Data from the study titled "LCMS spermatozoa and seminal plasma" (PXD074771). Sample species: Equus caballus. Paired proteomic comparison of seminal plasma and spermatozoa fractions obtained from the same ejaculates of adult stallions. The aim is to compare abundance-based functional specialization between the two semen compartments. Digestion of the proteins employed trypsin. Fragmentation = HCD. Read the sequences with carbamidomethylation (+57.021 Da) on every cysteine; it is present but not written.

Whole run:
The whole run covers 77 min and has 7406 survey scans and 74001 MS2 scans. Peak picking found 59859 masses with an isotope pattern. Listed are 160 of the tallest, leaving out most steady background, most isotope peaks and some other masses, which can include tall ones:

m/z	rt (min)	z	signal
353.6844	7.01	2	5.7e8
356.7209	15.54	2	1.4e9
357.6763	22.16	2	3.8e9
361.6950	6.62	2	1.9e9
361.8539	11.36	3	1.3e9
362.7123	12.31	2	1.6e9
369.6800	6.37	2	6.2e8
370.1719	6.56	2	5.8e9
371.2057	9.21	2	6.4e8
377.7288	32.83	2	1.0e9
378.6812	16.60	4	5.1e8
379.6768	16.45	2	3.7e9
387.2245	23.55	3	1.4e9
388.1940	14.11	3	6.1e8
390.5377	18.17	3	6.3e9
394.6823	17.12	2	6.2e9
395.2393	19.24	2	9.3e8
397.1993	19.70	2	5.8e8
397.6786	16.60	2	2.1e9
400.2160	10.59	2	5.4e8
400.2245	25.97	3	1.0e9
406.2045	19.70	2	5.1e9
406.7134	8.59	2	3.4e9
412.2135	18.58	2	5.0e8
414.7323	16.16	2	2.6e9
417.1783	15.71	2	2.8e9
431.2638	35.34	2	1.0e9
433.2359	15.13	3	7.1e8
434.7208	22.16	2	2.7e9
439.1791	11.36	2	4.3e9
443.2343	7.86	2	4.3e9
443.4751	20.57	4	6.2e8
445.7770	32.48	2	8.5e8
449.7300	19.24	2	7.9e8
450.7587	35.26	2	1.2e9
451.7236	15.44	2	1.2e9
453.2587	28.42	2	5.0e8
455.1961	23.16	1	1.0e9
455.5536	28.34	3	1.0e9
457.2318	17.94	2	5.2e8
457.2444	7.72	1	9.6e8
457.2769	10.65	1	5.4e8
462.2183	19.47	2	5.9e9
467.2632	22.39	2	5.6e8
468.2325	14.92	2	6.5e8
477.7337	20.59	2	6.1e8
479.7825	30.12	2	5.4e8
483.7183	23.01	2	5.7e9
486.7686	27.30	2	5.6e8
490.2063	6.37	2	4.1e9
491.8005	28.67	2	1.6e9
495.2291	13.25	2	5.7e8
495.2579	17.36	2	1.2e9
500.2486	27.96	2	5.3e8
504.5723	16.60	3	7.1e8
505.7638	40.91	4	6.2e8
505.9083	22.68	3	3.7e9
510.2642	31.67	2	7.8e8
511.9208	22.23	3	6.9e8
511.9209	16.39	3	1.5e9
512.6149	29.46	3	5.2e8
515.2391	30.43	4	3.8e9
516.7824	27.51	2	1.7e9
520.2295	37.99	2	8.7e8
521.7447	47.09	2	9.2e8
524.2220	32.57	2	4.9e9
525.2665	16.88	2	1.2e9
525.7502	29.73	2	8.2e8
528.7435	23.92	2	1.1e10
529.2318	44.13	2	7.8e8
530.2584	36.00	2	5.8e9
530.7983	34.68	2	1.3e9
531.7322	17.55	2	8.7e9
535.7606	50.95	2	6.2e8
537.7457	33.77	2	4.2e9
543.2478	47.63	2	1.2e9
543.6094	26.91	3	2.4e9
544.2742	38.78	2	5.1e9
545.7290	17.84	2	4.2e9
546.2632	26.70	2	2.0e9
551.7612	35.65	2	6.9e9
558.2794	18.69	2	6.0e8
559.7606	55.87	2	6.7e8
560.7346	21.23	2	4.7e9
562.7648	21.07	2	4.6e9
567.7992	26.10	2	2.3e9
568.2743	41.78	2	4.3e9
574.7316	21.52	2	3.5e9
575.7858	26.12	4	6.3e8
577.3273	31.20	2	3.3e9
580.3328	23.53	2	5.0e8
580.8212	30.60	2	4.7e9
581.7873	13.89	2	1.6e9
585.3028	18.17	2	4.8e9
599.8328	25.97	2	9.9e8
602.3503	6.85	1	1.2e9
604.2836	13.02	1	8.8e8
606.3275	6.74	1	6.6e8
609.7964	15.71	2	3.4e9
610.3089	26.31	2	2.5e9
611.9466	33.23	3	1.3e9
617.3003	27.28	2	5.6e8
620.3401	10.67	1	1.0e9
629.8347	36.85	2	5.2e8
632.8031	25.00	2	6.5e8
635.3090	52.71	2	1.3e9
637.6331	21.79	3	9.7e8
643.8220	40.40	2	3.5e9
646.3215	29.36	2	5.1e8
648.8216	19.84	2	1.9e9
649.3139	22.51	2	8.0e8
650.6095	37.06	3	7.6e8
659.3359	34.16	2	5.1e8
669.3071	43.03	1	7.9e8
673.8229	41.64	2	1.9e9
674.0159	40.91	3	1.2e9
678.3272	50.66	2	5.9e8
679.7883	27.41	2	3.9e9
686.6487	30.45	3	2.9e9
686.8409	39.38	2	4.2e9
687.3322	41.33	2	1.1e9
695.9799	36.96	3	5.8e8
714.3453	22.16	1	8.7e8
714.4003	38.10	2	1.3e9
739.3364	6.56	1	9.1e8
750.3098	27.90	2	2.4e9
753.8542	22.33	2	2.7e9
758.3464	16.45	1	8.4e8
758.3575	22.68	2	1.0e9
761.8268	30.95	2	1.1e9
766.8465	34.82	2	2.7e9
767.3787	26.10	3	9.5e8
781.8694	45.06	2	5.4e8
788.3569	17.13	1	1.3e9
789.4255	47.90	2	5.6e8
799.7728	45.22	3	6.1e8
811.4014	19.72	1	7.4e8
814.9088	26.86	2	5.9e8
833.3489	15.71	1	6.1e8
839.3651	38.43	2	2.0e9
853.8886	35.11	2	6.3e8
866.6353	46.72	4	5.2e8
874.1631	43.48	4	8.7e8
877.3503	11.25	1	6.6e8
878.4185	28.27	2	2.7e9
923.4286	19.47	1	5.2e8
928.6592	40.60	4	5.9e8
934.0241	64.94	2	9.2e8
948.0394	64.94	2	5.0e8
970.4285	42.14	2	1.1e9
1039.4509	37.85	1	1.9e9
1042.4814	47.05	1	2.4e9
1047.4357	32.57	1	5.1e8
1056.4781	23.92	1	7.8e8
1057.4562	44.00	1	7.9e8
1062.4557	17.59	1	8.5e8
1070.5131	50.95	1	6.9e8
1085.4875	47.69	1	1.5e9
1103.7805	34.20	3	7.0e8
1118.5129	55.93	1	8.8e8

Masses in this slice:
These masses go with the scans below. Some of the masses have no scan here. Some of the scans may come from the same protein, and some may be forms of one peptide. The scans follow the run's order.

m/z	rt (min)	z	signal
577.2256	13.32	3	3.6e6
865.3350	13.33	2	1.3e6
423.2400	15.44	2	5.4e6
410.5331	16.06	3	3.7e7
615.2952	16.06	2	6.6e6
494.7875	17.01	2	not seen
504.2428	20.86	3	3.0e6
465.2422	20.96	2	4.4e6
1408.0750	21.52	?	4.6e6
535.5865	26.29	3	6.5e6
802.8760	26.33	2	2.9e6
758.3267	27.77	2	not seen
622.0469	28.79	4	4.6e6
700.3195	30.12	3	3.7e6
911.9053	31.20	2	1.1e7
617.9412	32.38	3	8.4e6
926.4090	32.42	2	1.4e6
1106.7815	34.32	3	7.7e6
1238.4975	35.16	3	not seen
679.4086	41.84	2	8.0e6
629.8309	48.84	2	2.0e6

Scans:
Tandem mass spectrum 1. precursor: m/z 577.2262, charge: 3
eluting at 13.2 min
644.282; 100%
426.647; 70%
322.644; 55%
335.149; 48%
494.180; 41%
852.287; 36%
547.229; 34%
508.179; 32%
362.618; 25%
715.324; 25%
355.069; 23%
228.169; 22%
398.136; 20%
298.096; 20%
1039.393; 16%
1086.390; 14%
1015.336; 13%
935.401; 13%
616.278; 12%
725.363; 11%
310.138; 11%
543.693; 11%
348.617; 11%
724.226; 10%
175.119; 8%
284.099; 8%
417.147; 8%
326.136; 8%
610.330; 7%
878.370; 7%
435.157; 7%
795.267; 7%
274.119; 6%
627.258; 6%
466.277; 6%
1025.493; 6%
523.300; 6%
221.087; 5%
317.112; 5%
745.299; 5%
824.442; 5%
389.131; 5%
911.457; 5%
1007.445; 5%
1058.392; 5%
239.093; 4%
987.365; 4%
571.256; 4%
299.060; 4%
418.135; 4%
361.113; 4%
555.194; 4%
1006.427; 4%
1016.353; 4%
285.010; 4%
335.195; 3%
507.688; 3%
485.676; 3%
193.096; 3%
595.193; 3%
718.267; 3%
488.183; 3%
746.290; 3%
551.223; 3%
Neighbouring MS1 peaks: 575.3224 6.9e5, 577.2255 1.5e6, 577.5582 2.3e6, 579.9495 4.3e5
Likeliest peptide: HCHCEAGYAPPDCR
Estimated probability: 99%
Other candidates: none
What each peak is:
- 175.119: y1
- 335.149: y2
- 547.229: y4
- 274.119: y4++
- 644.282: y5
- 322.644: y5++
- 715.324: y6
- 878.370: y7
- 935.401: y8
- 1006.427: y9
- 298.096: b2
- 435.157: b3
- 595.193: b4
- 724.226: b5
- 362.618: b5++
- 795.267: b6
- 398.136: b6++
- 852.287: b7
- 426.647: b7++
- 508.179: b8++
- 1086.390: b9
- 543.693: b9++
- 627.258: y5-NH3
- 417.147: b3-H2O
- 389.131: b6-H2O++
- 1058.392: a9
- 310.138: internal PPD
Further peaks fit a co-eluting peptide: GAGGSVDSGPPPR, charge 2, m/z 577.28; its peaks: y4 466.277, y5 523.300, y6 610.330, y9 911.457

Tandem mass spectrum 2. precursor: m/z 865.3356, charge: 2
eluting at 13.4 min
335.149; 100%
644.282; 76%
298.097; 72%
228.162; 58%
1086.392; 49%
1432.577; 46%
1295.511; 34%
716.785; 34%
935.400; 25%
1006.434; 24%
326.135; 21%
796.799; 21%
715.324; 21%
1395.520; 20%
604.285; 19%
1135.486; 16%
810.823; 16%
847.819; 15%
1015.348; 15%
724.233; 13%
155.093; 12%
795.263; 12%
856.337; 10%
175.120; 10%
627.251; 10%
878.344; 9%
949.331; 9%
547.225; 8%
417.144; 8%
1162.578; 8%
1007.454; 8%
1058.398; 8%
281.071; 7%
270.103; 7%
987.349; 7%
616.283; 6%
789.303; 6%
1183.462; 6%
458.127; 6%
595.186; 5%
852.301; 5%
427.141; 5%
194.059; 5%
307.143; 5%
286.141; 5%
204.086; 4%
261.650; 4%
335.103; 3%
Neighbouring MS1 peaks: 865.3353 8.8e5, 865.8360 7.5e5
The same neutral mass as scan 1, in a different charge state and at about the same time. Recurring here: scan 1's b9, y1, y2, y4, y5, y6, y8 and y9.
Likeliest peptide: HCHCEAGYAPPDCR
Estimated probability: 99%
Other candidates: none
What each peak is:
- 175.120: y1
- 335.149: y2
- 547.225: y4
- 644.282: y5
- 715.324: y6
- 935.400: y8
- 1006.434: y9
- 1135.486: y10
- 1295.511: y11
- 1432.577: y12
- 716.785: y12++
- 796.799: y13++
- 298.097: b2
- 595.186: b4
- 724.233: b5
- 795.263: b6
- 852.301: b7
- 1015.348: b8
- 1086.392: b9
- 1183.462: b10
- 1395.520: b12
- 627.251: y5-NH3
- 417.144: b3-H2O
- 270.103: a2
- 987.349: a8
- 1058.398: a9
- 856.337: prec-H2O++
- 427.141: internal HCE
- 458.127: internal CHC

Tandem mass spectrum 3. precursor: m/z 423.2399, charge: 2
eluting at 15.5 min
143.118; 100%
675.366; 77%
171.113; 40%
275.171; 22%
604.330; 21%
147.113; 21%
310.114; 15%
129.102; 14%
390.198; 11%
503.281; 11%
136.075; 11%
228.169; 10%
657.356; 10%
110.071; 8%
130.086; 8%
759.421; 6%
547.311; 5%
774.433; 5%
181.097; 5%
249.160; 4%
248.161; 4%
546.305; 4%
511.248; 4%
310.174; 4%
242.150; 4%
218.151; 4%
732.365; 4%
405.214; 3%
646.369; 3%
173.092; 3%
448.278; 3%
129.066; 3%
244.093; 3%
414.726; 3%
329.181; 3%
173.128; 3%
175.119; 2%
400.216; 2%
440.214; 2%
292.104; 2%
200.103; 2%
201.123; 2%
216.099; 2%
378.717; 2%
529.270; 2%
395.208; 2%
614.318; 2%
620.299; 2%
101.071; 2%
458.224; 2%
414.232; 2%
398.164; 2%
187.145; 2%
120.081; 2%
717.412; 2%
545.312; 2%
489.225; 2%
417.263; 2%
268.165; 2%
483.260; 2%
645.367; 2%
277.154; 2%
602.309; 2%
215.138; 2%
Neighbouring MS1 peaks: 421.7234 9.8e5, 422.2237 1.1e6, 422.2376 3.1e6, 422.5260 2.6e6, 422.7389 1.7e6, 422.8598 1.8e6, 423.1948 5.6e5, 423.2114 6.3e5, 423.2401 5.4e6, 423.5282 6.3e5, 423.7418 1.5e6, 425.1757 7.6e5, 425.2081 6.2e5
Likeliest peptide: AVATLDGAK
Estimated probability: 99%
Other candidates: none
What each peak is:
- 147.113: y1
- 218.151: y2
- 275.171: y3
- 390.198: y4
- 503.281: y5
- 604.330: y6
- 675.366: y7
- 774.433: y8
- 171.113: b2
- 242.150: b3
- 129.102: y1-H2O
- 130.086: y1-NH3
- 201.123: y2-NH3
- 657.356: y7-H2O
- 329.181: y7-H2O++
- 378.717: y8-H2O++
- 143.118: a2
- 414.232: prec-H2O++
- 414.726: prec-NH3++
- 101.071: internal GA-CO
- 129.066: internal GA
- 173.092: internal AT
- 187.145: internal TL-CO
- 215.138: internal TL
- 244.093: internal DGA

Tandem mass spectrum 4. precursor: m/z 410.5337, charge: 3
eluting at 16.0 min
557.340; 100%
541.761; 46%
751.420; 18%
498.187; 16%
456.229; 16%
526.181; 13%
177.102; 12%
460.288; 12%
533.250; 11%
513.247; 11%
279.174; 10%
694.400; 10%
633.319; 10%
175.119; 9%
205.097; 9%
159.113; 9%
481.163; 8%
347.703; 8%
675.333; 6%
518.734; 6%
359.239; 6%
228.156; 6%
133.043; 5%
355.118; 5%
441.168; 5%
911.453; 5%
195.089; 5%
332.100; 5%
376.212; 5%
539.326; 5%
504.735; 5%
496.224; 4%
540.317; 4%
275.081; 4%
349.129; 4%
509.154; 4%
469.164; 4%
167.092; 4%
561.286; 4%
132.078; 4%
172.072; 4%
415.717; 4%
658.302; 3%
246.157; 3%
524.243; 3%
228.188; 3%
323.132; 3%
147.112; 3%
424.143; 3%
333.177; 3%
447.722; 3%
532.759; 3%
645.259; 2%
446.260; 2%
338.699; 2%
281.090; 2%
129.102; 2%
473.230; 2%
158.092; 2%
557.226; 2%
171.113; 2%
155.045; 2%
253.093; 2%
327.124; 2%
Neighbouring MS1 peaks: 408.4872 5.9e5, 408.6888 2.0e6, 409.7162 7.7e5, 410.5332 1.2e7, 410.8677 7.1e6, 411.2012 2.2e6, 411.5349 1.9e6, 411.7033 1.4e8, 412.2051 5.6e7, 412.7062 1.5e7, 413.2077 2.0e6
Likeliest peptide: FGNCGHPTLAR
Estimated probability: 99%
Other candidates: none
What each peak is:
- 175.119: y1
- 246.157: y2
- 359.239: y3
- 460.288: y4
- 557.340: y5
- 279.174: y5++
- 694.400: y6
- 347.703: y6++
- 751.420: y7
- 376.212: y7++
- 911.453: y8
- 456.229: y8++
- 513.247: y9++
- 541.761: y10++
- 205.097: b2
- 158.092: y1-NH3
- 539.326: y5-H2O
- 540.317: y5-NH3
- 338.699: y6-H2O++
- 504.735: y9-NH3++
- 532.759: y10-H2O++
- 533.250: y10-NH3++
- 177.102: a2
- 167.092: internal GH-CO
- 172.072: internal GN
- 195.089: internal GH
- 275.081: internal NC
- 332.100: internal GNC
- 355.118: internal CGH
- 469.164: internal NCGH
- 133.043: C(cam) immonium

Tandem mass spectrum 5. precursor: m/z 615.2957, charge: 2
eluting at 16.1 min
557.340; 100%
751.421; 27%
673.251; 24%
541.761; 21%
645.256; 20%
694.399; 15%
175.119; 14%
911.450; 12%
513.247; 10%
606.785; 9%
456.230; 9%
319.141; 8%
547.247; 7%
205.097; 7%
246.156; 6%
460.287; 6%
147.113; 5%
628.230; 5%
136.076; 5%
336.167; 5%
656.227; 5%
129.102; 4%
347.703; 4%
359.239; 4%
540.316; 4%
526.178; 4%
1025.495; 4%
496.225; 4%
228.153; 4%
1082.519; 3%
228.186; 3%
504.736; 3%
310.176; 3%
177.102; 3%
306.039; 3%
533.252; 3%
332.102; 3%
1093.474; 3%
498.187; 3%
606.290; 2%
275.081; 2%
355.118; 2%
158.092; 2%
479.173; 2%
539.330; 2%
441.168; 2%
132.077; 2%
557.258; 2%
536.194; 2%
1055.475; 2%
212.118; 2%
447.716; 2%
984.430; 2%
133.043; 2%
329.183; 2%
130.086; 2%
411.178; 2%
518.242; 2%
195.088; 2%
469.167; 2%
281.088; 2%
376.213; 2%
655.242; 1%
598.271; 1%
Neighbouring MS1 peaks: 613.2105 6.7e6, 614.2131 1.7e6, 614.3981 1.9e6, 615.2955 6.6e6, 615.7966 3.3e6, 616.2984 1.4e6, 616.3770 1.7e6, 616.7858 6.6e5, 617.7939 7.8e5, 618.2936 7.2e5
Same neutral mass as scan 4, at another charge and at about the same time. Shared peaks include scan 4's y6, y6++, y7, y7++, y8, y8++, y9++ and y10++.
Likeliest peptide: FGNCGHPTLAR
Estimated probability: 99%
Other candidates: none
What each peak is:
- 175.119: y1
- 246.156: y2
- 359.239: y3
- 460.287: y4
- 557.340: y5
- 694.399: y6
- 347.703: y6++
- 751.421: y7
- 376.213: y7++
- 911.450: y8
- 456.230: y8++
- 1025.495: y9
- 513.247: y9++
- 1082.519: y10
- 541.761: y10++
- 205.097: b2
- 319.141: b3
- 479.173: b4
- 536.194: b5
- 673.251: b6
- 984.430: b9
- 1055.475: b10
- 158.092: y1-NH3
- 539.330: y5-H2O
- 540.316: y5-NH3
- 447.716: y8-NH3++
- 504.736: y9-NH3++
- 533.252: y10-NH3++
- 655.242: b6-H2O
- 656.227: b6-NH3
- 177.102: a2
- 645.256: a6
- 606.290: prec-H2O++
- 606.785: prec-NH3++
- 195.088: internal GH
- 275.081: internal NC
- 332.102: internal GNC
- 336.167: internal HPT
- 355.118: internal CGH
- 133.043: C(cam) immonium

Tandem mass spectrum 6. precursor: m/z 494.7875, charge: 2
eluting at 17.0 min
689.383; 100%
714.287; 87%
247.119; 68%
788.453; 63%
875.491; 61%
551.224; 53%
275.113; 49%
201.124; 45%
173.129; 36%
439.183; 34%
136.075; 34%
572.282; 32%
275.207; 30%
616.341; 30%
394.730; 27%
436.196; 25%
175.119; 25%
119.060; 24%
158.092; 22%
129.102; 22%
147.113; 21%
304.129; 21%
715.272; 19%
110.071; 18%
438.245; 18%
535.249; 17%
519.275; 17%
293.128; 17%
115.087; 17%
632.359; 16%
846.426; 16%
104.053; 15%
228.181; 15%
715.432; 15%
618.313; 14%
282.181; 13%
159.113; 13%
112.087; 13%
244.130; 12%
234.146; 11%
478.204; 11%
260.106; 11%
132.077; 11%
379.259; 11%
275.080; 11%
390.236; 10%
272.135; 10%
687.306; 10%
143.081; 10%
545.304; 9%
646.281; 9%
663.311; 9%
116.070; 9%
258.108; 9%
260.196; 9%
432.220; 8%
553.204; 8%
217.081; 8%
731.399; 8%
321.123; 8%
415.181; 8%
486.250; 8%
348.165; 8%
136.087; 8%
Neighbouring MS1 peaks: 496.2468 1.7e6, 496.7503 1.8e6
Likeliest peptide: LSVGLEDKK
Estimated probability: 99%
Other candidates: none
What each peak is:
- 147.113: y1
- 275.207: y2
- 390.236: y3
- 519.275: y4
- 632.359: y5
- 689.383: y6
- 788.453: y7
- 394.730: y7++
- 875.491: y8
- 438.245: y8++
- 201.124: b2
- 129.102: y1-H2O
- 282.181: b3-H2O
- 173.129: a2
- 244.130: internal SVG
- 415.181: internal GLED

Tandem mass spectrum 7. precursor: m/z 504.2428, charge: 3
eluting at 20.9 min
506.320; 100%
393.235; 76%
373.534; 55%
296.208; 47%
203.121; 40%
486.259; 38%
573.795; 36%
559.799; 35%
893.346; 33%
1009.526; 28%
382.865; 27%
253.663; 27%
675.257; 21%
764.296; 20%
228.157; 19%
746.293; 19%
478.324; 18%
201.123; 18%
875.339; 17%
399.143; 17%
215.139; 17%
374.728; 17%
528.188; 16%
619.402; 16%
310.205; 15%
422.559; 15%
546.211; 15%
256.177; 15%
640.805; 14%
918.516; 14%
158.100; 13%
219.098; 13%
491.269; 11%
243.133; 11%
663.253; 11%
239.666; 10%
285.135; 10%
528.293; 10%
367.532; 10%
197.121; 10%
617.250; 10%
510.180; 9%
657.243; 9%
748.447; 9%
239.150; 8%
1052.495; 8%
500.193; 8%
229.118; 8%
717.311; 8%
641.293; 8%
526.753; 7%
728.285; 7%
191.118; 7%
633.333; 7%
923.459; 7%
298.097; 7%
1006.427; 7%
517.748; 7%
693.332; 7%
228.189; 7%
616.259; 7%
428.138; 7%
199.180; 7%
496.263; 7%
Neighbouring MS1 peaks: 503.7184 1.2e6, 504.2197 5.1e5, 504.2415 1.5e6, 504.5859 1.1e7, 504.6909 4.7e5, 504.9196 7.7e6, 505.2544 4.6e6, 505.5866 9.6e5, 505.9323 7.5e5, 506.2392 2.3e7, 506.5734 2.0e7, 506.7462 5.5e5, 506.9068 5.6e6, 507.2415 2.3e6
Likeliest peptide: MVDIEACAHTVHK
Estimated probability: 90%
Other candidates: none
What each peak is:
- 923.459: y8
- 1052.495: y9
- 526.753: y9++
- 640.805: y11++
- 517.748: y9-H2O++
- 641.293: b6-H2O
- 203.121: a2

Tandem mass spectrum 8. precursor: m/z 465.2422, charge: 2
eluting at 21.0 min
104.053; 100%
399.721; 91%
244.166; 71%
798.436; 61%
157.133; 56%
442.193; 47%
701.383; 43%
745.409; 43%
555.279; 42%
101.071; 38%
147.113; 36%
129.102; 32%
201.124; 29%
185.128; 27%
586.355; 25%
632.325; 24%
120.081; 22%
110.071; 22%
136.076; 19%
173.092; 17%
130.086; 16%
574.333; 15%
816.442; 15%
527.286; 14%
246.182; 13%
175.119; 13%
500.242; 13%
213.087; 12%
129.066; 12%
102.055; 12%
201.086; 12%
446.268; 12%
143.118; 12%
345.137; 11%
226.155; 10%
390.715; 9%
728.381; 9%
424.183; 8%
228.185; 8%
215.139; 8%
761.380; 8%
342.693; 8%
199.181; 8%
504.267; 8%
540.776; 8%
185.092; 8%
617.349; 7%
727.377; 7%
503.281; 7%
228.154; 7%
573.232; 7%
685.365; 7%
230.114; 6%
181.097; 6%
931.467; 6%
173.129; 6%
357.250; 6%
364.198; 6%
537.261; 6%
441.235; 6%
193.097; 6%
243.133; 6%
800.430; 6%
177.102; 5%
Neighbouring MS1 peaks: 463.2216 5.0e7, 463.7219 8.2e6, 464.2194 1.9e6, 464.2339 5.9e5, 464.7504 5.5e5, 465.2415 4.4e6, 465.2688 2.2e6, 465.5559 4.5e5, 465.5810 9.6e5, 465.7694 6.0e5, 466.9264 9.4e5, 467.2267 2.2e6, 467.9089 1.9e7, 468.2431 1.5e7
Likeliest peptide: MPDTQIPK
Estimated probability: 99%
Other candidates: none
What each peak is:
- 147.113: y1
- 244.166: y2
- 357.250: y3
- 586.355: y5
- 701.383: y6
- 798.436: y7
- 399.721: y7++
- 573.232: b5
- 129.102: y1-H2O
- 130.086: y1-NH3
- 226.155: y2-H2O
- 390.715: y7-H2O++
- 442.193: internal PDTQ
- 555.279: internal PDTQI
- 101.071: Q immonium
- 104.053: M immonium

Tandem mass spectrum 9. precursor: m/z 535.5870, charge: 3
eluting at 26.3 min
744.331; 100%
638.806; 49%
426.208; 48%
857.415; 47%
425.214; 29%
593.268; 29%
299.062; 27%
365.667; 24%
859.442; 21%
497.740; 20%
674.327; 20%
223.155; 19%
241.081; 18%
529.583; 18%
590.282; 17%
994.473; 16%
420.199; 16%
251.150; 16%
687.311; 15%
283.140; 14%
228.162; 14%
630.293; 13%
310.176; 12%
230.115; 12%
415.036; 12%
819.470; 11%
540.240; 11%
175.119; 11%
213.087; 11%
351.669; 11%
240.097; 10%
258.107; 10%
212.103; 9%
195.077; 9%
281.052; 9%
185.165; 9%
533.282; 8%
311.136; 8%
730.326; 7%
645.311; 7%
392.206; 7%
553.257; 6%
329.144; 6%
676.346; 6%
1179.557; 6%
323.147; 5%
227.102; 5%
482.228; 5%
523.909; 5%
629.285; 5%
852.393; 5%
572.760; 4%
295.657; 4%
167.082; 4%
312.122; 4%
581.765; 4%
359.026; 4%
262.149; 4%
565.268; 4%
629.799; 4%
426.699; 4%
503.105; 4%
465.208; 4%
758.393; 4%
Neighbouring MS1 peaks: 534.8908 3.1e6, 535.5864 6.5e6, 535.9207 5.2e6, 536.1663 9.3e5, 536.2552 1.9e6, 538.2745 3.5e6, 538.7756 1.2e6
Likeliest peptide: QEAPGQHLGFDYSR
Estimated probability: 99%
Other candidates: none
What each peak is:
- 175.119: y1
- 262.149: y2
- 425.214: y3
- 540.240: y4
- 687.311: y5
- 744.331: y6
- 857.415: y7
- 994.473: y8
- 497.740: y8++
- 1179.557: y10
- 590.282: y10++
- 638.806: y11++
- 426.208: y11+++
- 674.327: y12++
- 258.107: b2
- 329.144: b3
- 553.257: y9-NH3++
- 629.799: y11-H2O++
- 630.293: y11-NH3++
- 240.097: b2-H2O
- 241.081: b2-NH3
- 311.136: b3-H2O
- 312.122: b3-NH3
- 465.208: b5-H2O
- 593.268: b6-H2O
- 730.326: b7-H2O
- 365.667: b7-H2O++
- 581.765: b11-H2O++
- 230.115: a2
- 529.583: prec-H2O+++
- 223.155: internal HL-CO
- 251.150: internal HL
- 283.140: internal PGQ
- 323.147: internal GQH
- 420.199: internal PGQH
- 533.282: internal PGQHL

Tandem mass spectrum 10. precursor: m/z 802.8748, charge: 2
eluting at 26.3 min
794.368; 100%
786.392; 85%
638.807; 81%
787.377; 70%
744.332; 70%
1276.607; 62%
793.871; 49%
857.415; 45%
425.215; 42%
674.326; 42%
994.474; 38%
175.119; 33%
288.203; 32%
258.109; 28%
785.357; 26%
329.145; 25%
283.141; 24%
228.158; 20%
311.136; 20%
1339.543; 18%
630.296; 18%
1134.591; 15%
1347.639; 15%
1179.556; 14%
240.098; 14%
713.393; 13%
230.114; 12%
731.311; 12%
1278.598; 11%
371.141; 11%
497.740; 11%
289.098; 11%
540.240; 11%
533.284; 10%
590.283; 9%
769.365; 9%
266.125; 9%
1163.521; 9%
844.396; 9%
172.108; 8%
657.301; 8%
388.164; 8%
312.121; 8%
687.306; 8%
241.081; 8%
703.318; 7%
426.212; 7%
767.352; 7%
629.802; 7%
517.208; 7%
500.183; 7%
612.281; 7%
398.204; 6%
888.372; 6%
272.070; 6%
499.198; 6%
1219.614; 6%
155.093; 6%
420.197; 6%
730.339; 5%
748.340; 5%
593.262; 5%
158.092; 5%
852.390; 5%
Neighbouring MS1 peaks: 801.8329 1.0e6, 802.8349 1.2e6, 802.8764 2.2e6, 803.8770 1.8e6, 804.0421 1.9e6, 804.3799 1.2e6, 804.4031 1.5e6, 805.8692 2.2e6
Same neutral mass as scan 9, in a different charge state and at about the same time. Recurring here: that scan's y6, y7, y8, y8++, y10, y10++, y11++ and y12++.
Likeliest peptide: QEAPGQHLGFDYSR
Estimated probability: 99%
Other candidates: none
What each peak is:
- 175.119: y1
- 425.215: y3
- 540.240: y4
- 687.306: y5
- 744.332: y6
- 857.415: y7
- 994.474: y8
- 497.740: y8++
- 1179.556: y10
- 590.283: y10++
- 1276.607: y11
- 638.807: y11++
- 1347.639: y12
- 674.326: y12++
- 258.109: b2
- 329.145: b3
- 748.340: b7
- 158.092: y1-NH3
- 629.802: y11-H2O++
- 630.296: y11-NH3++
- 240.098: b2-H2O
- 241.081: b2-NH3
- 311.136: b3-H2O
- 312.121: b3-NH3
- 593.262: b6-H2O
- 731.311: b7-NH3
- 844.396: b8-NH3
- 1163.521: b11-NH3
- 230.114: a2
- 793.871: prec-H2O++
- 794.368: prec-NH3++
- 266.125: internal QH
- 283.141: internal PGQ
- 420.197: internal PGQH
- 533.284: internal PGQHL

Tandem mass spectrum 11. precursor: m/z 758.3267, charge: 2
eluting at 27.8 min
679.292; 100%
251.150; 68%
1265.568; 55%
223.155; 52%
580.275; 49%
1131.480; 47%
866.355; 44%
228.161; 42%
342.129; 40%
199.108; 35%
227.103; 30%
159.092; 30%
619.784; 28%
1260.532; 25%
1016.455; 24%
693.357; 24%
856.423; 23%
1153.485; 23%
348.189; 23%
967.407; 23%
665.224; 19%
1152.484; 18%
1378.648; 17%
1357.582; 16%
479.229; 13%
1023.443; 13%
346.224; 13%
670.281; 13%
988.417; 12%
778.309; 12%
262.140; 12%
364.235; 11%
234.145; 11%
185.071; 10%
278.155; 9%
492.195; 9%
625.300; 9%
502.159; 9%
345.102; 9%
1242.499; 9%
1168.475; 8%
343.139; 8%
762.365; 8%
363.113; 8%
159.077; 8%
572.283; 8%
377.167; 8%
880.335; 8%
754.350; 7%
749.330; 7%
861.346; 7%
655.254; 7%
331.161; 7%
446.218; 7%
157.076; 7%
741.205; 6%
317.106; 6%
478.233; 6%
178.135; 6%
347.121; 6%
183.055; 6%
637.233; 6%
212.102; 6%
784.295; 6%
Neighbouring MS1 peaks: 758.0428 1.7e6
Likeliest peptide: SAPEDCYITMNSK
Estimated probability: 99%
Other candidates: none
What each peak is:
- 234.145: y2
- 348.189: y3
- 479.229: y4
- 580.275: y5
- 693.357: y6
- 856.423: y7
- 1016.455: y8
- 1131.480: y9
- 1260.532: y10
- 1357.582: y11
- 679.292: y11++
- 159.077: b2
- 1168.475: b10
- 331.161: y3-NH3
- 670.281: y11-H2O++
- 749.330: prec-H2O++
- 342.129: internal PED
- 502.159: internal PEDC
- 665.224: internal PEDCY
- 778.309: internal PEDCYI

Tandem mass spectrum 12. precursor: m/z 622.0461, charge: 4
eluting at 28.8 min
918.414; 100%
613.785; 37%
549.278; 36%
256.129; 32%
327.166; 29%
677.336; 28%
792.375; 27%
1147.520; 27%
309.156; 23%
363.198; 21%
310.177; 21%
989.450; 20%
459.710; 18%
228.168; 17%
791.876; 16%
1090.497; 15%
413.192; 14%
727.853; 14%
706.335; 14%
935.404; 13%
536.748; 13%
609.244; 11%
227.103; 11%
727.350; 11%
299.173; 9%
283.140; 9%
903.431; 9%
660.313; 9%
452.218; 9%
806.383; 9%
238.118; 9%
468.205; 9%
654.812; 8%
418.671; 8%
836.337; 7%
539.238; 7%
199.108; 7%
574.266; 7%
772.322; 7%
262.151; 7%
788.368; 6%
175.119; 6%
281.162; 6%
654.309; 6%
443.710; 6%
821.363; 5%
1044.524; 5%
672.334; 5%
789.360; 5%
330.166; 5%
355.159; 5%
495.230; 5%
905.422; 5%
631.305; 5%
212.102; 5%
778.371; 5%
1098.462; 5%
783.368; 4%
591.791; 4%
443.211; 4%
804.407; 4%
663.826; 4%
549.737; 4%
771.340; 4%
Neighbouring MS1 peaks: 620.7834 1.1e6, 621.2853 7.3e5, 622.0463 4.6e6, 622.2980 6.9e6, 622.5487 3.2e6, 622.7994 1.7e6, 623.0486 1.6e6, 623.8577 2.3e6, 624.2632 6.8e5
Likeliest peptide: FQHFATQAIHSGQEPEQWTSR
Estimated probability: 99%
Other candidates: none
What each peak is:
- 175.119: y1
- 262.151: y2
- 363.198: y3
- 549.278: y4
- 677.336: y5
- 806.383: y6
- 903.431: y7
- 452.218: y7++
- 413.192: b3
- 631.305: b5
- 1044.524: b9
- 727.350: b13++
- 791.876: b14++
- 660.313: y5-NH3
- 330.166: y5-H2O++
- 788.368: y6-H2O
- 789.360: y6-NH3
- 443.211: y7-H2O++
- 443.710: y7-NH3++
- 654.812: b12-NH3++
- 783.368: b14-NH3++
- 1147.520: b20-NH3++
- 355.159: internal QEP
- 727.853: b13++ 13C
- 792.375: b14++ 13C

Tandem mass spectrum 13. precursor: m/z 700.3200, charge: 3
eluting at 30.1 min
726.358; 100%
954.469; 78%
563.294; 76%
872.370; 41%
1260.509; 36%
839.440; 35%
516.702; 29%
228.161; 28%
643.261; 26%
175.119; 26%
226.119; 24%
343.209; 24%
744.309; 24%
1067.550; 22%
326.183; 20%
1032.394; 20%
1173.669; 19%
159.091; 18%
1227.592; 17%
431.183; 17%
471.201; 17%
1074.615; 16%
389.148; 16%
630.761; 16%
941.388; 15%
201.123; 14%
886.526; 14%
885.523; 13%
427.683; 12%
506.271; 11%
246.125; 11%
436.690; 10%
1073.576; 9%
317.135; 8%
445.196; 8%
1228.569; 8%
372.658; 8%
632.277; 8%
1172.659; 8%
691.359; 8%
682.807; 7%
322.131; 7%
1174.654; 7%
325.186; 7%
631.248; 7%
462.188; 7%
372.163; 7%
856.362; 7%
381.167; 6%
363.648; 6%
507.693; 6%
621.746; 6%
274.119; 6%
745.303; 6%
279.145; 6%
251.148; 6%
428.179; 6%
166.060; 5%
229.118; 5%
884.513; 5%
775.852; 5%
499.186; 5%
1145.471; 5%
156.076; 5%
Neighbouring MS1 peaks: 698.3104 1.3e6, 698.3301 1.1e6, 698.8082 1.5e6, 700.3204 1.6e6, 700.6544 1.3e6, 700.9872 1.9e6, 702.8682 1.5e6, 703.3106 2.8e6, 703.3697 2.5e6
Likeliest peptide: CRNPDTQCIDIYGYPAR
Estimated probability: 99%
Other candidates: none
What each peak is:
- 175.119: y1
- 343.209: y3
- 506.271: y4
- 563.294: y5
- 726.358: y6
- 839.440: y7
- 954.469: y8
- 1067.550: y9
- 1227.592: y10
- 317.135: b2
- 431.183: b3
- 643.261: b5
- 322.131: b5++
- 744.309: b6
- 372.658: b6++
- 872.370: b7
- 436.690: b7++
- 1032.394: b8
- 516.702: b8++
- 1145.471: b9
- 1260.509: b10
- 630.761: b10++
- 326.183: y3-NH3
- 363.648: b6-H2O++
- 427.683: b7-H2O++
- 428.179: b7-NH3++
- 507.693: b8-H2O++
- 621.746: b10-H2O++
- 201.123: internal ID-CO
- 229.118: internal ID
- 389.148: internal CID

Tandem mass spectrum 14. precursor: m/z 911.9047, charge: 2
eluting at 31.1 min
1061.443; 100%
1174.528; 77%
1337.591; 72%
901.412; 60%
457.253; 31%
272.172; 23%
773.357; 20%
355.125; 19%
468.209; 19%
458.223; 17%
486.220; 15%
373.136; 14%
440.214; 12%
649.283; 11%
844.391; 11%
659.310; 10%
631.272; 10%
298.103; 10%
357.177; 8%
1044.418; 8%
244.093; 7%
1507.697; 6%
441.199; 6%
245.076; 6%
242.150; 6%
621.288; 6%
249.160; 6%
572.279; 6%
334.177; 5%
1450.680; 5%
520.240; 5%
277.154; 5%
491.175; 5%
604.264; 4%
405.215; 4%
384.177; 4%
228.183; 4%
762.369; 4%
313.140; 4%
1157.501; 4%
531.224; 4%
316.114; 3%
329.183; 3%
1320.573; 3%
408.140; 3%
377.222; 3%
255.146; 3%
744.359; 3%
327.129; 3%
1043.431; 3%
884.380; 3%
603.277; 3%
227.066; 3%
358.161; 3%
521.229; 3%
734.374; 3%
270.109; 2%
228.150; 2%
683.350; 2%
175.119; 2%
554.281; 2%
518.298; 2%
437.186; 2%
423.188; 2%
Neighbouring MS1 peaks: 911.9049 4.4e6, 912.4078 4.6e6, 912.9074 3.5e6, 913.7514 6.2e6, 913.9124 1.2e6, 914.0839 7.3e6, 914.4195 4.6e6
Likeliest peptide: EDAGLYLCGANSDGQPR
Estimated probability: 75%
Other candidates: none
What each peak is:
- 175.119: y1
- 272.172: y2
- 457.253: y4
- 572.279: y5
- 659.310: y6
- 773.357: y7
- 844.391: y8
- 901.412: y9
- 1061.443: y10
- 531.224: y10++
- 1174.528: y11
- 1337.591: y12
- 1450.680: y13
- 1507.697: y14
- 245.076: b2
- 316.114: b3
- 373.136: b4
- 486.220: b5
- 649.283: b6
- 762.369: b7
- 255.146: y2-NH3
- 884.380: y9-NH3
- 1043.431: y10-H2O
- 1044.418: y10-NH3
- 1157.501: y11-NH3
- 1320.573: y12-NH3
- 227.066: b2-H2O
- 298.103: b3-H2O
- 355.125: b4-H2O
- 468.209: b5-H2O
- 631.272: b6-H2O
- 744.359: b7-H2O
- 458.223: a5
- 621.288: a6
- 734.374: a7
- 242.150: internal AGL
- 244.093: internal DAG
- 249.160: internal LY-CO
- 277.154: internal LY
- 334.177: internal GLY
- 357.177: internal DAGL
- 405.215: internal AGLY
- 437.186: internal YLC

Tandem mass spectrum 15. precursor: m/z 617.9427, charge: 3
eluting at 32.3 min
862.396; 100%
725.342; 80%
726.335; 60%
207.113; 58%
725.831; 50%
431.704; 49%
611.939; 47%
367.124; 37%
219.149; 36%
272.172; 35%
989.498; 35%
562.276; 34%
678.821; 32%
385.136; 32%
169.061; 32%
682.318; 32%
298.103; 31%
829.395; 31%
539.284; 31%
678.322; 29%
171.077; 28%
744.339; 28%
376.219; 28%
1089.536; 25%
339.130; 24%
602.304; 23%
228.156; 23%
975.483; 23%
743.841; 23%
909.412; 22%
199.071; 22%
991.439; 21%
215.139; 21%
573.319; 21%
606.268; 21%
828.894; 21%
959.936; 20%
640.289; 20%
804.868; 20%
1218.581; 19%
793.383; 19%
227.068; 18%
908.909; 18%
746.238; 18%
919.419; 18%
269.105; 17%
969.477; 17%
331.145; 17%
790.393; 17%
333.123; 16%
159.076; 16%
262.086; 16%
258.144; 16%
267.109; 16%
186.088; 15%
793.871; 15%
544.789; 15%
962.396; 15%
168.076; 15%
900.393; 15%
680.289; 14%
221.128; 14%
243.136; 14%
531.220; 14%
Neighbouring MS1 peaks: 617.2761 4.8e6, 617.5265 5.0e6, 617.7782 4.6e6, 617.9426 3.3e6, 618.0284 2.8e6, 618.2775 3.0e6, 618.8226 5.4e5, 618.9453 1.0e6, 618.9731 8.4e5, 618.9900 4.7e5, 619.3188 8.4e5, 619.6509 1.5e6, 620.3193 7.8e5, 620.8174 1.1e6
Likeliest peptide: QDGTSCDLIHYCLGGR
Estimated probability: 99%
Other candidates: none
What each peak is:
- 562.276: y5
- 725.342: y6
- 862.396: y7
- 431.704: y7++
- 975.483: y8
- 544.789: y9++
- 602.304: y10++
- 682.318: y11++
- 725.831: y12++
- 804.868: y14++
- 227.068: b2-NH3
- 385.136: b4-NH3
- 746.238: b7-H2O
- 611.939: prec-H2O+++
- 331.145: internal CLG
- 726.335: y12++ 13C
Further peaks fit a co-eluting peptide: QGESFTCAVMHEAVENHYTQK, charge 4, m/z 617.28; its peaks: b2 186.088, y3 376.219, y4 539.284, y9 1089.536, y10 1218.581

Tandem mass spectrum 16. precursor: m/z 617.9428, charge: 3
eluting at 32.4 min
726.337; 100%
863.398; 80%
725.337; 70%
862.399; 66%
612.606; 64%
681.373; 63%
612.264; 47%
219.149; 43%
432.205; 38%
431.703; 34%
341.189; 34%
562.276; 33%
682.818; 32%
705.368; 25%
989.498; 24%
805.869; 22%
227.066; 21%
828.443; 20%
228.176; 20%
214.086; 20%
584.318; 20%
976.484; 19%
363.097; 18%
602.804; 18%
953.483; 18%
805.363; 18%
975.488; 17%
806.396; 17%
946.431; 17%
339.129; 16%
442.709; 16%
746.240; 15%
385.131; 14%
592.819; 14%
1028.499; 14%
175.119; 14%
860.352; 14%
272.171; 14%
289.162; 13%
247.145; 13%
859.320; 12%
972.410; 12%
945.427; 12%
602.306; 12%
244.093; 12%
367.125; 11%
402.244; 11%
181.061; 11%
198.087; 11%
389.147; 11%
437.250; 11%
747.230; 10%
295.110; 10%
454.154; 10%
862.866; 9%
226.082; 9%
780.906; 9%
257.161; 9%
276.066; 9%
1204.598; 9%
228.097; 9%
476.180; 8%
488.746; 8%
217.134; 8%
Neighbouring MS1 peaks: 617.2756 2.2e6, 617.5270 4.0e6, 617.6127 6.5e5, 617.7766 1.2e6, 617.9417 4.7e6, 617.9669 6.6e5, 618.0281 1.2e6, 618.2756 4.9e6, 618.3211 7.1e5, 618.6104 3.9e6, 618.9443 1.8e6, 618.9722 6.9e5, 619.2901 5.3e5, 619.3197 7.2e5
The same precursor as scan 15 and at about the same time. The peaks in common include scan 15's y5, y6, y7, y7++, y8 and y10++.
Likeliest peptide: QDGTSCDLIHYCLGGR
Estimated probability: 99%
Other candidates: none
What each peak is:
- 175.119: y1
- 289.162: y3
- 402.244: y4
- 562.276: y5
- 725.337: y6
- 862.399: y7
- 431.703: y7++
- 975.488: y8
- 602.306: y10++
- 244.093: b2
- 226.082: b2-H2O
- 227.066: b2-NH3
- 385.131: b4-NH3
- 746.240: b7-H2O
- 747.230: b7-NH3
- 859.320: b8-H2O
- 972.410: b9-H2O
- 612.264: prec-NH3+++
- 363.097: internal SCD
- 389.147: internal CDL
- 476.180: internal SCDL
- 432.205: y7++ 13C
- 976.484: y8 13C

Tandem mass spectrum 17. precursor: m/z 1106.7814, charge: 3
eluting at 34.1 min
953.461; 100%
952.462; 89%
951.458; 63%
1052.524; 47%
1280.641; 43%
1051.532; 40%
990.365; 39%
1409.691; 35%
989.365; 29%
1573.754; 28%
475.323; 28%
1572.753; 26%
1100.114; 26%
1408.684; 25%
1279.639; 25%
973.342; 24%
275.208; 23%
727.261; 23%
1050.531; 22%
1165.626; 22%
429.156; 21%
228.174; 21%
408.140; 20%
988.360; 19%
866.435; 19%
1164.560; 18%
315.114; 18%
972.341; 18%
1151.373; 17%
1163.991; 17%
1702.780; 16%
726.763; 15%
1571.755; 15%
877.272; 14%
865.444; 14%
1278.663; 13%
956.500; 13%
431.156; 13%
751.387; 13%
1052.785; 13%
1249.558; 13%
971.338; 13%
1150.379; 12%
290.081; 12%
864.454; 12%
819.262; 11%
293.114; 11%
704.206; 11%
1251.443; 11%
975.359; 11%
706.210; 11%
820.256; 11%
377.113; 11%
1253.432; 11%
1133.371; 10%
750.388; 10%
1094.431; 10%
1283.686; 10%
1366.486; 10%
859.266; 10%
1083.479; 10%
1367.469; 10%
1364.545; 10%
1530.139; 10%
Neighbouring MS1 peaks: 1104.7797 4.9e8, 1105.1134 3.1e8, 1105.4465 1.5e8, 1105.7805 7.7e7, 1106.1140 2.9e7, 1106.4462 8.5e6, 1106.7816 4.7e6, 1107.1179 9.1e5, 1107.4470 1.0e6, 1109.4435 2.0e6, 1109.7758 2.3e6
Likeliest peptide: unassigned

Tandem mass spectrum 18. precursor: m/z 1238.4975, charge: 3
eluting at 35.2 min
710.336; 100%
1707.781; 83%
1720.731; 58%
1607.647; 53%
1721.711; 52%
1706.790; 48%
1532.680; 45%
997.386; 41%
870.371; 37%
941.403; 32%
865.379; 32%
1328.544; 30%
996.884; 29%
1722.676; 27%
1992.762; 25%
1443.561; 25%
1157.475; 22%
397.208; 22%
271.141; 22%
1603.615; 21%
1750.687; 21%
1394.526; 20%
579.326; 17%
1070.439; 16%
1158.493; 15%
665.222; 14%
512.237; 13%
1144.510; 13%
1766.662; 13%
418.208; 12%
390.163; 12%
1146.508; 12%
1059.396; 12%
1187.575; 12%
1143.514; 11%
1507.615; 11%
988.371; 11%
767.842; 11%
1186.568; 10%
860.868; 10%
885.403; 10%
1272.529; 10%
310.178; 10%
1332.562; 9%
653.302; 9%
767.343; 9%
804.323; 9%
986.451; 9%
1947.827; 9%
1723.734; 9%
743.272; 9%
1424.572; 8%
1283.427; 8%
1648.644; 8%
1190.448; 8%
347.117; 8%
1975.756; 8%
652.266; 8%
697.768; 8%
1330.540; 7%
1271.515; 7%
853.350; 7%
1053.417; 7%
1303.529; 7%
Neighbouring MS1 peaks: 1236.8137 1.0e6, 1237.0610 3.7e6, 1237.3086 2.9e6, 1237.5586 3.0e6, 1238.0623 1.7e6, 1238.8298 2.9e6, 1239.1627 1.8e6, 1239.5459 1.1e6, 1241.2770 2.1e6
Likeliest peptide: NVGFMCRPPSGECDLPEYCDGNSEACPTDSYK selected as M+1
Estimated probability: 99%
Other candidates: none
What each peak is:
- 310.178: y2
- 397.208: y3
- 512.237: y4
- 710.336: y6
- 870.371: y7
- 941.403: y8
- 1070.439: y9
- 1157.475: y10
- 1271.515: y11
- 1328.544: y12
- 1443.561: y13
- 1603.615: y14
- 1766.662: y15
- 1992.762: y17
- 996.884: y17++
- 1053.417: y18++
- 1424.572: y25++
- 271.141: b3
- 418.208: b4
- 865.379: b7
- 1146.508: b10
- 1332.562: b12
- 1607.647: b14
- 804.323: b14++
- 1720.731: b15
- 860.868: b15++
- 853.350: y7-NH3
- 1975.756: y17-NH3
- 988.371: y17-NH3++
- 390.163: internal PEY
- 665.222: internal PEYCD
- 997.386: y17++ 13C
- 1272.529: y11 13C

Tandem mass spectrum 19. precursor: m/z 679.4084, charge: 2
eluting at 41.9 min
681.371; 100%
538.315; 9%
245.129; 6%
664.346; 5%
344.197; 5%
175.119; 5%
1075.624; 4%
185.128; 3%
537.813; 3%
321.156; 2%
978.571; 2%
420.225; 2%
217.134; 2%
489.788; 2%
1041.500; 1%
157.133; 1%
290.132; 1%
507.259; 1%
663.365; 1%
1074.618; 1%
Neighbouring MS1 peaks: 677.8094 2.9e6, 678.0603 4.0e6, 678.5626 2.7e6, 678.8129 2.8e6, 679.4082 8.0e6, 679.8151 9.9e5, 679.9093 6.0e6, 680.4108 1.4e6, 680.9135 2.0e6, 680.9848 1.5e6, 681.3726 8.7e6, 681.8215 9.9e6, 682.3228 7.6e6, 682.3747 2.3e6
Likeliest peptide: ALVPPISLATTFK
Estimated probability: 60%
Other candidates: none
What each peak is:
- 1074.618: y10
- 537.813: y10++
- 185.128: b2
- 663.365: y6-NH3
- 157.133: a2

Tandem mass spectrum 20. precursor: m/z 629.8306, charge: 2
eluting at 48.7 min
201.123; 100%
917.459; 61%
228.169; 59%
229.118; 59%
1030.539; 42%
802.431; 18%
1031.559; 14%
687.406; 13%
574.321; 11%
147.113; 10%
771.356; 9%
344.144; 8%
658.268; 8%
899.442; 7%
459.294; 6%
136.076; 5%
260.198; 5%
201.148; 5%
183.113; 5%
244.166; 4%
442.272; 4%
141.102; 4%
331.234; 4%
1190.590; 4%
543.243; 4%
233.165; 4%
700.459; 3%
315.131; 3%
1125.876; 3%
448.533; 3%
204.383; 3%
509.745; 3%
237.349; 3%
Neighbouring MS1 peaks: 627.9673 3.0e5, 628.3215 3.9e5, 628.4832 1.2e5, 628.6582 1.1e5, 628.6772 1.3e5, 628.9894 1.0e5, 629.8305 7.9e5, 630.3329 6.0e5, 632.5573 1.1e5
Likeliest peptide: DLLDDLDQALK
Estimated probability: 99%
Other candidates: none
What each peak is:
- 147.113: y1
- 260.198: y2
- 331.234: y3
- 459.294: y4
- 574.321: y5
- 687.406: y6
- 802.431: y7
- 917.459: y8
- 1030.539: y9
- 229.118: b2
- 442.272: y4-NH3
- 899.442: y8-H2O
- 201.123: a2
- 315.131: internal DQA
- 344.144: internal LDD

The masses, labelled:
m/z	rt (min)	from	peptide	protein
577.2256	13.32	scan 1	HCHCEAGYAPPDCR	Disintegrin and metalloproteinase domain-containing protein 1a-like (F7D753)
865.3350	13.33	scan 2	HCHCEAGYAPPDCR	Disintegrin and metalloproteinase domain-containing protein 1a-like (F7D753)
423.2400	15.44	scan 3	AVATLDGAK	CTH
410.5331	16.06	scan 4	FGNCGHPTLAR	Disintegrin and metalloproteinase domain-containing protein 1a-like (F7D753)
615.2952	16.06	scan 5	FGNCGHPTLAR	Disintegrin and metalloproteinase domain-containing protein 1a-like (F7D753)
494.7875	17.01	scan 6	LSVGLEDKK	CTH
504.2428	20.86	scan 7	MVDIEACAHTVHK	CTH
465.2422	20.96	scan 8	MPDTQIPK	PFKP
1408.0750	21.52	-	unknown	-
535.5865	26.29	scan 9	QEAPGQHLGFDYSR	CTH
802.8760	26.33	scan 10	QEAPGQHLGFDYSR	CTH
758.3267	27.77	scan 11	SAPEDCYITMNSK	Disintegrin and metalloproteinase domain-containing protein 1a-like (F7D753)
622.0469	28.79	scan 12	FQHFATQAIHSGQEPEQWTSR	CTH
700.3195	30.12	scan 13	CRNPDTQCIDIYGYPAR	Disintegrin and metalloproteinase domain-containing protein 1a-like (F7D753)
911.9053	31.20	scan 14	EDAGLYLCGANSDGQPR (uncertain)	-
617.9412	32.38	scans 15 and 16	QDGTSCDLIHYCLGGR	Disintegrin and metalloproteinase domain-containing protein 1a-like (F7D753)
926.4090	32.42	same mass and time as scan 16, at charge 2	QDGTSCDLIHYCLGGR	Disintegrin and metalloproteinase domain-containing protein 1a-like (F7D753)
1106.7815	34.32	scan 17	unknown	-
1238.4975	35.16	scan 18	NVGFMCRPPSGECDLPEYCDGNSEACPTDSYK selected as M+1	Disintegrin and metalloproteinase domain-containing protein 1a-like (F7D753)
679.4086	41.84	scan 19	ALVPPISLATTFK (uncertain)	CTH, if the peptide is right
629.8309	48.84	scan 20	DLLDDLDQALK	CTH

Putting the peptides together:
- Scans 1, 2, 4, 5, 11, 13, 15, 16 and 18: 6 peptides of Disintegrin and metalloproteinase domain-containing protein 1a-like (LOC100057504, F7D753). These scans cover residues 493-570, 574-584 and 688-701 of its 872 residues.
- Scans 3, 6, 7, 9, 10, 12 and 20: 6 peptides of Cystathionine gamma-lyase (CTH, A0A9L0R180). These scans cover residues 42-62, 76-89, 101-109, 193-205 and 403-422 of its 432 residues. Scan 19 may belong here too.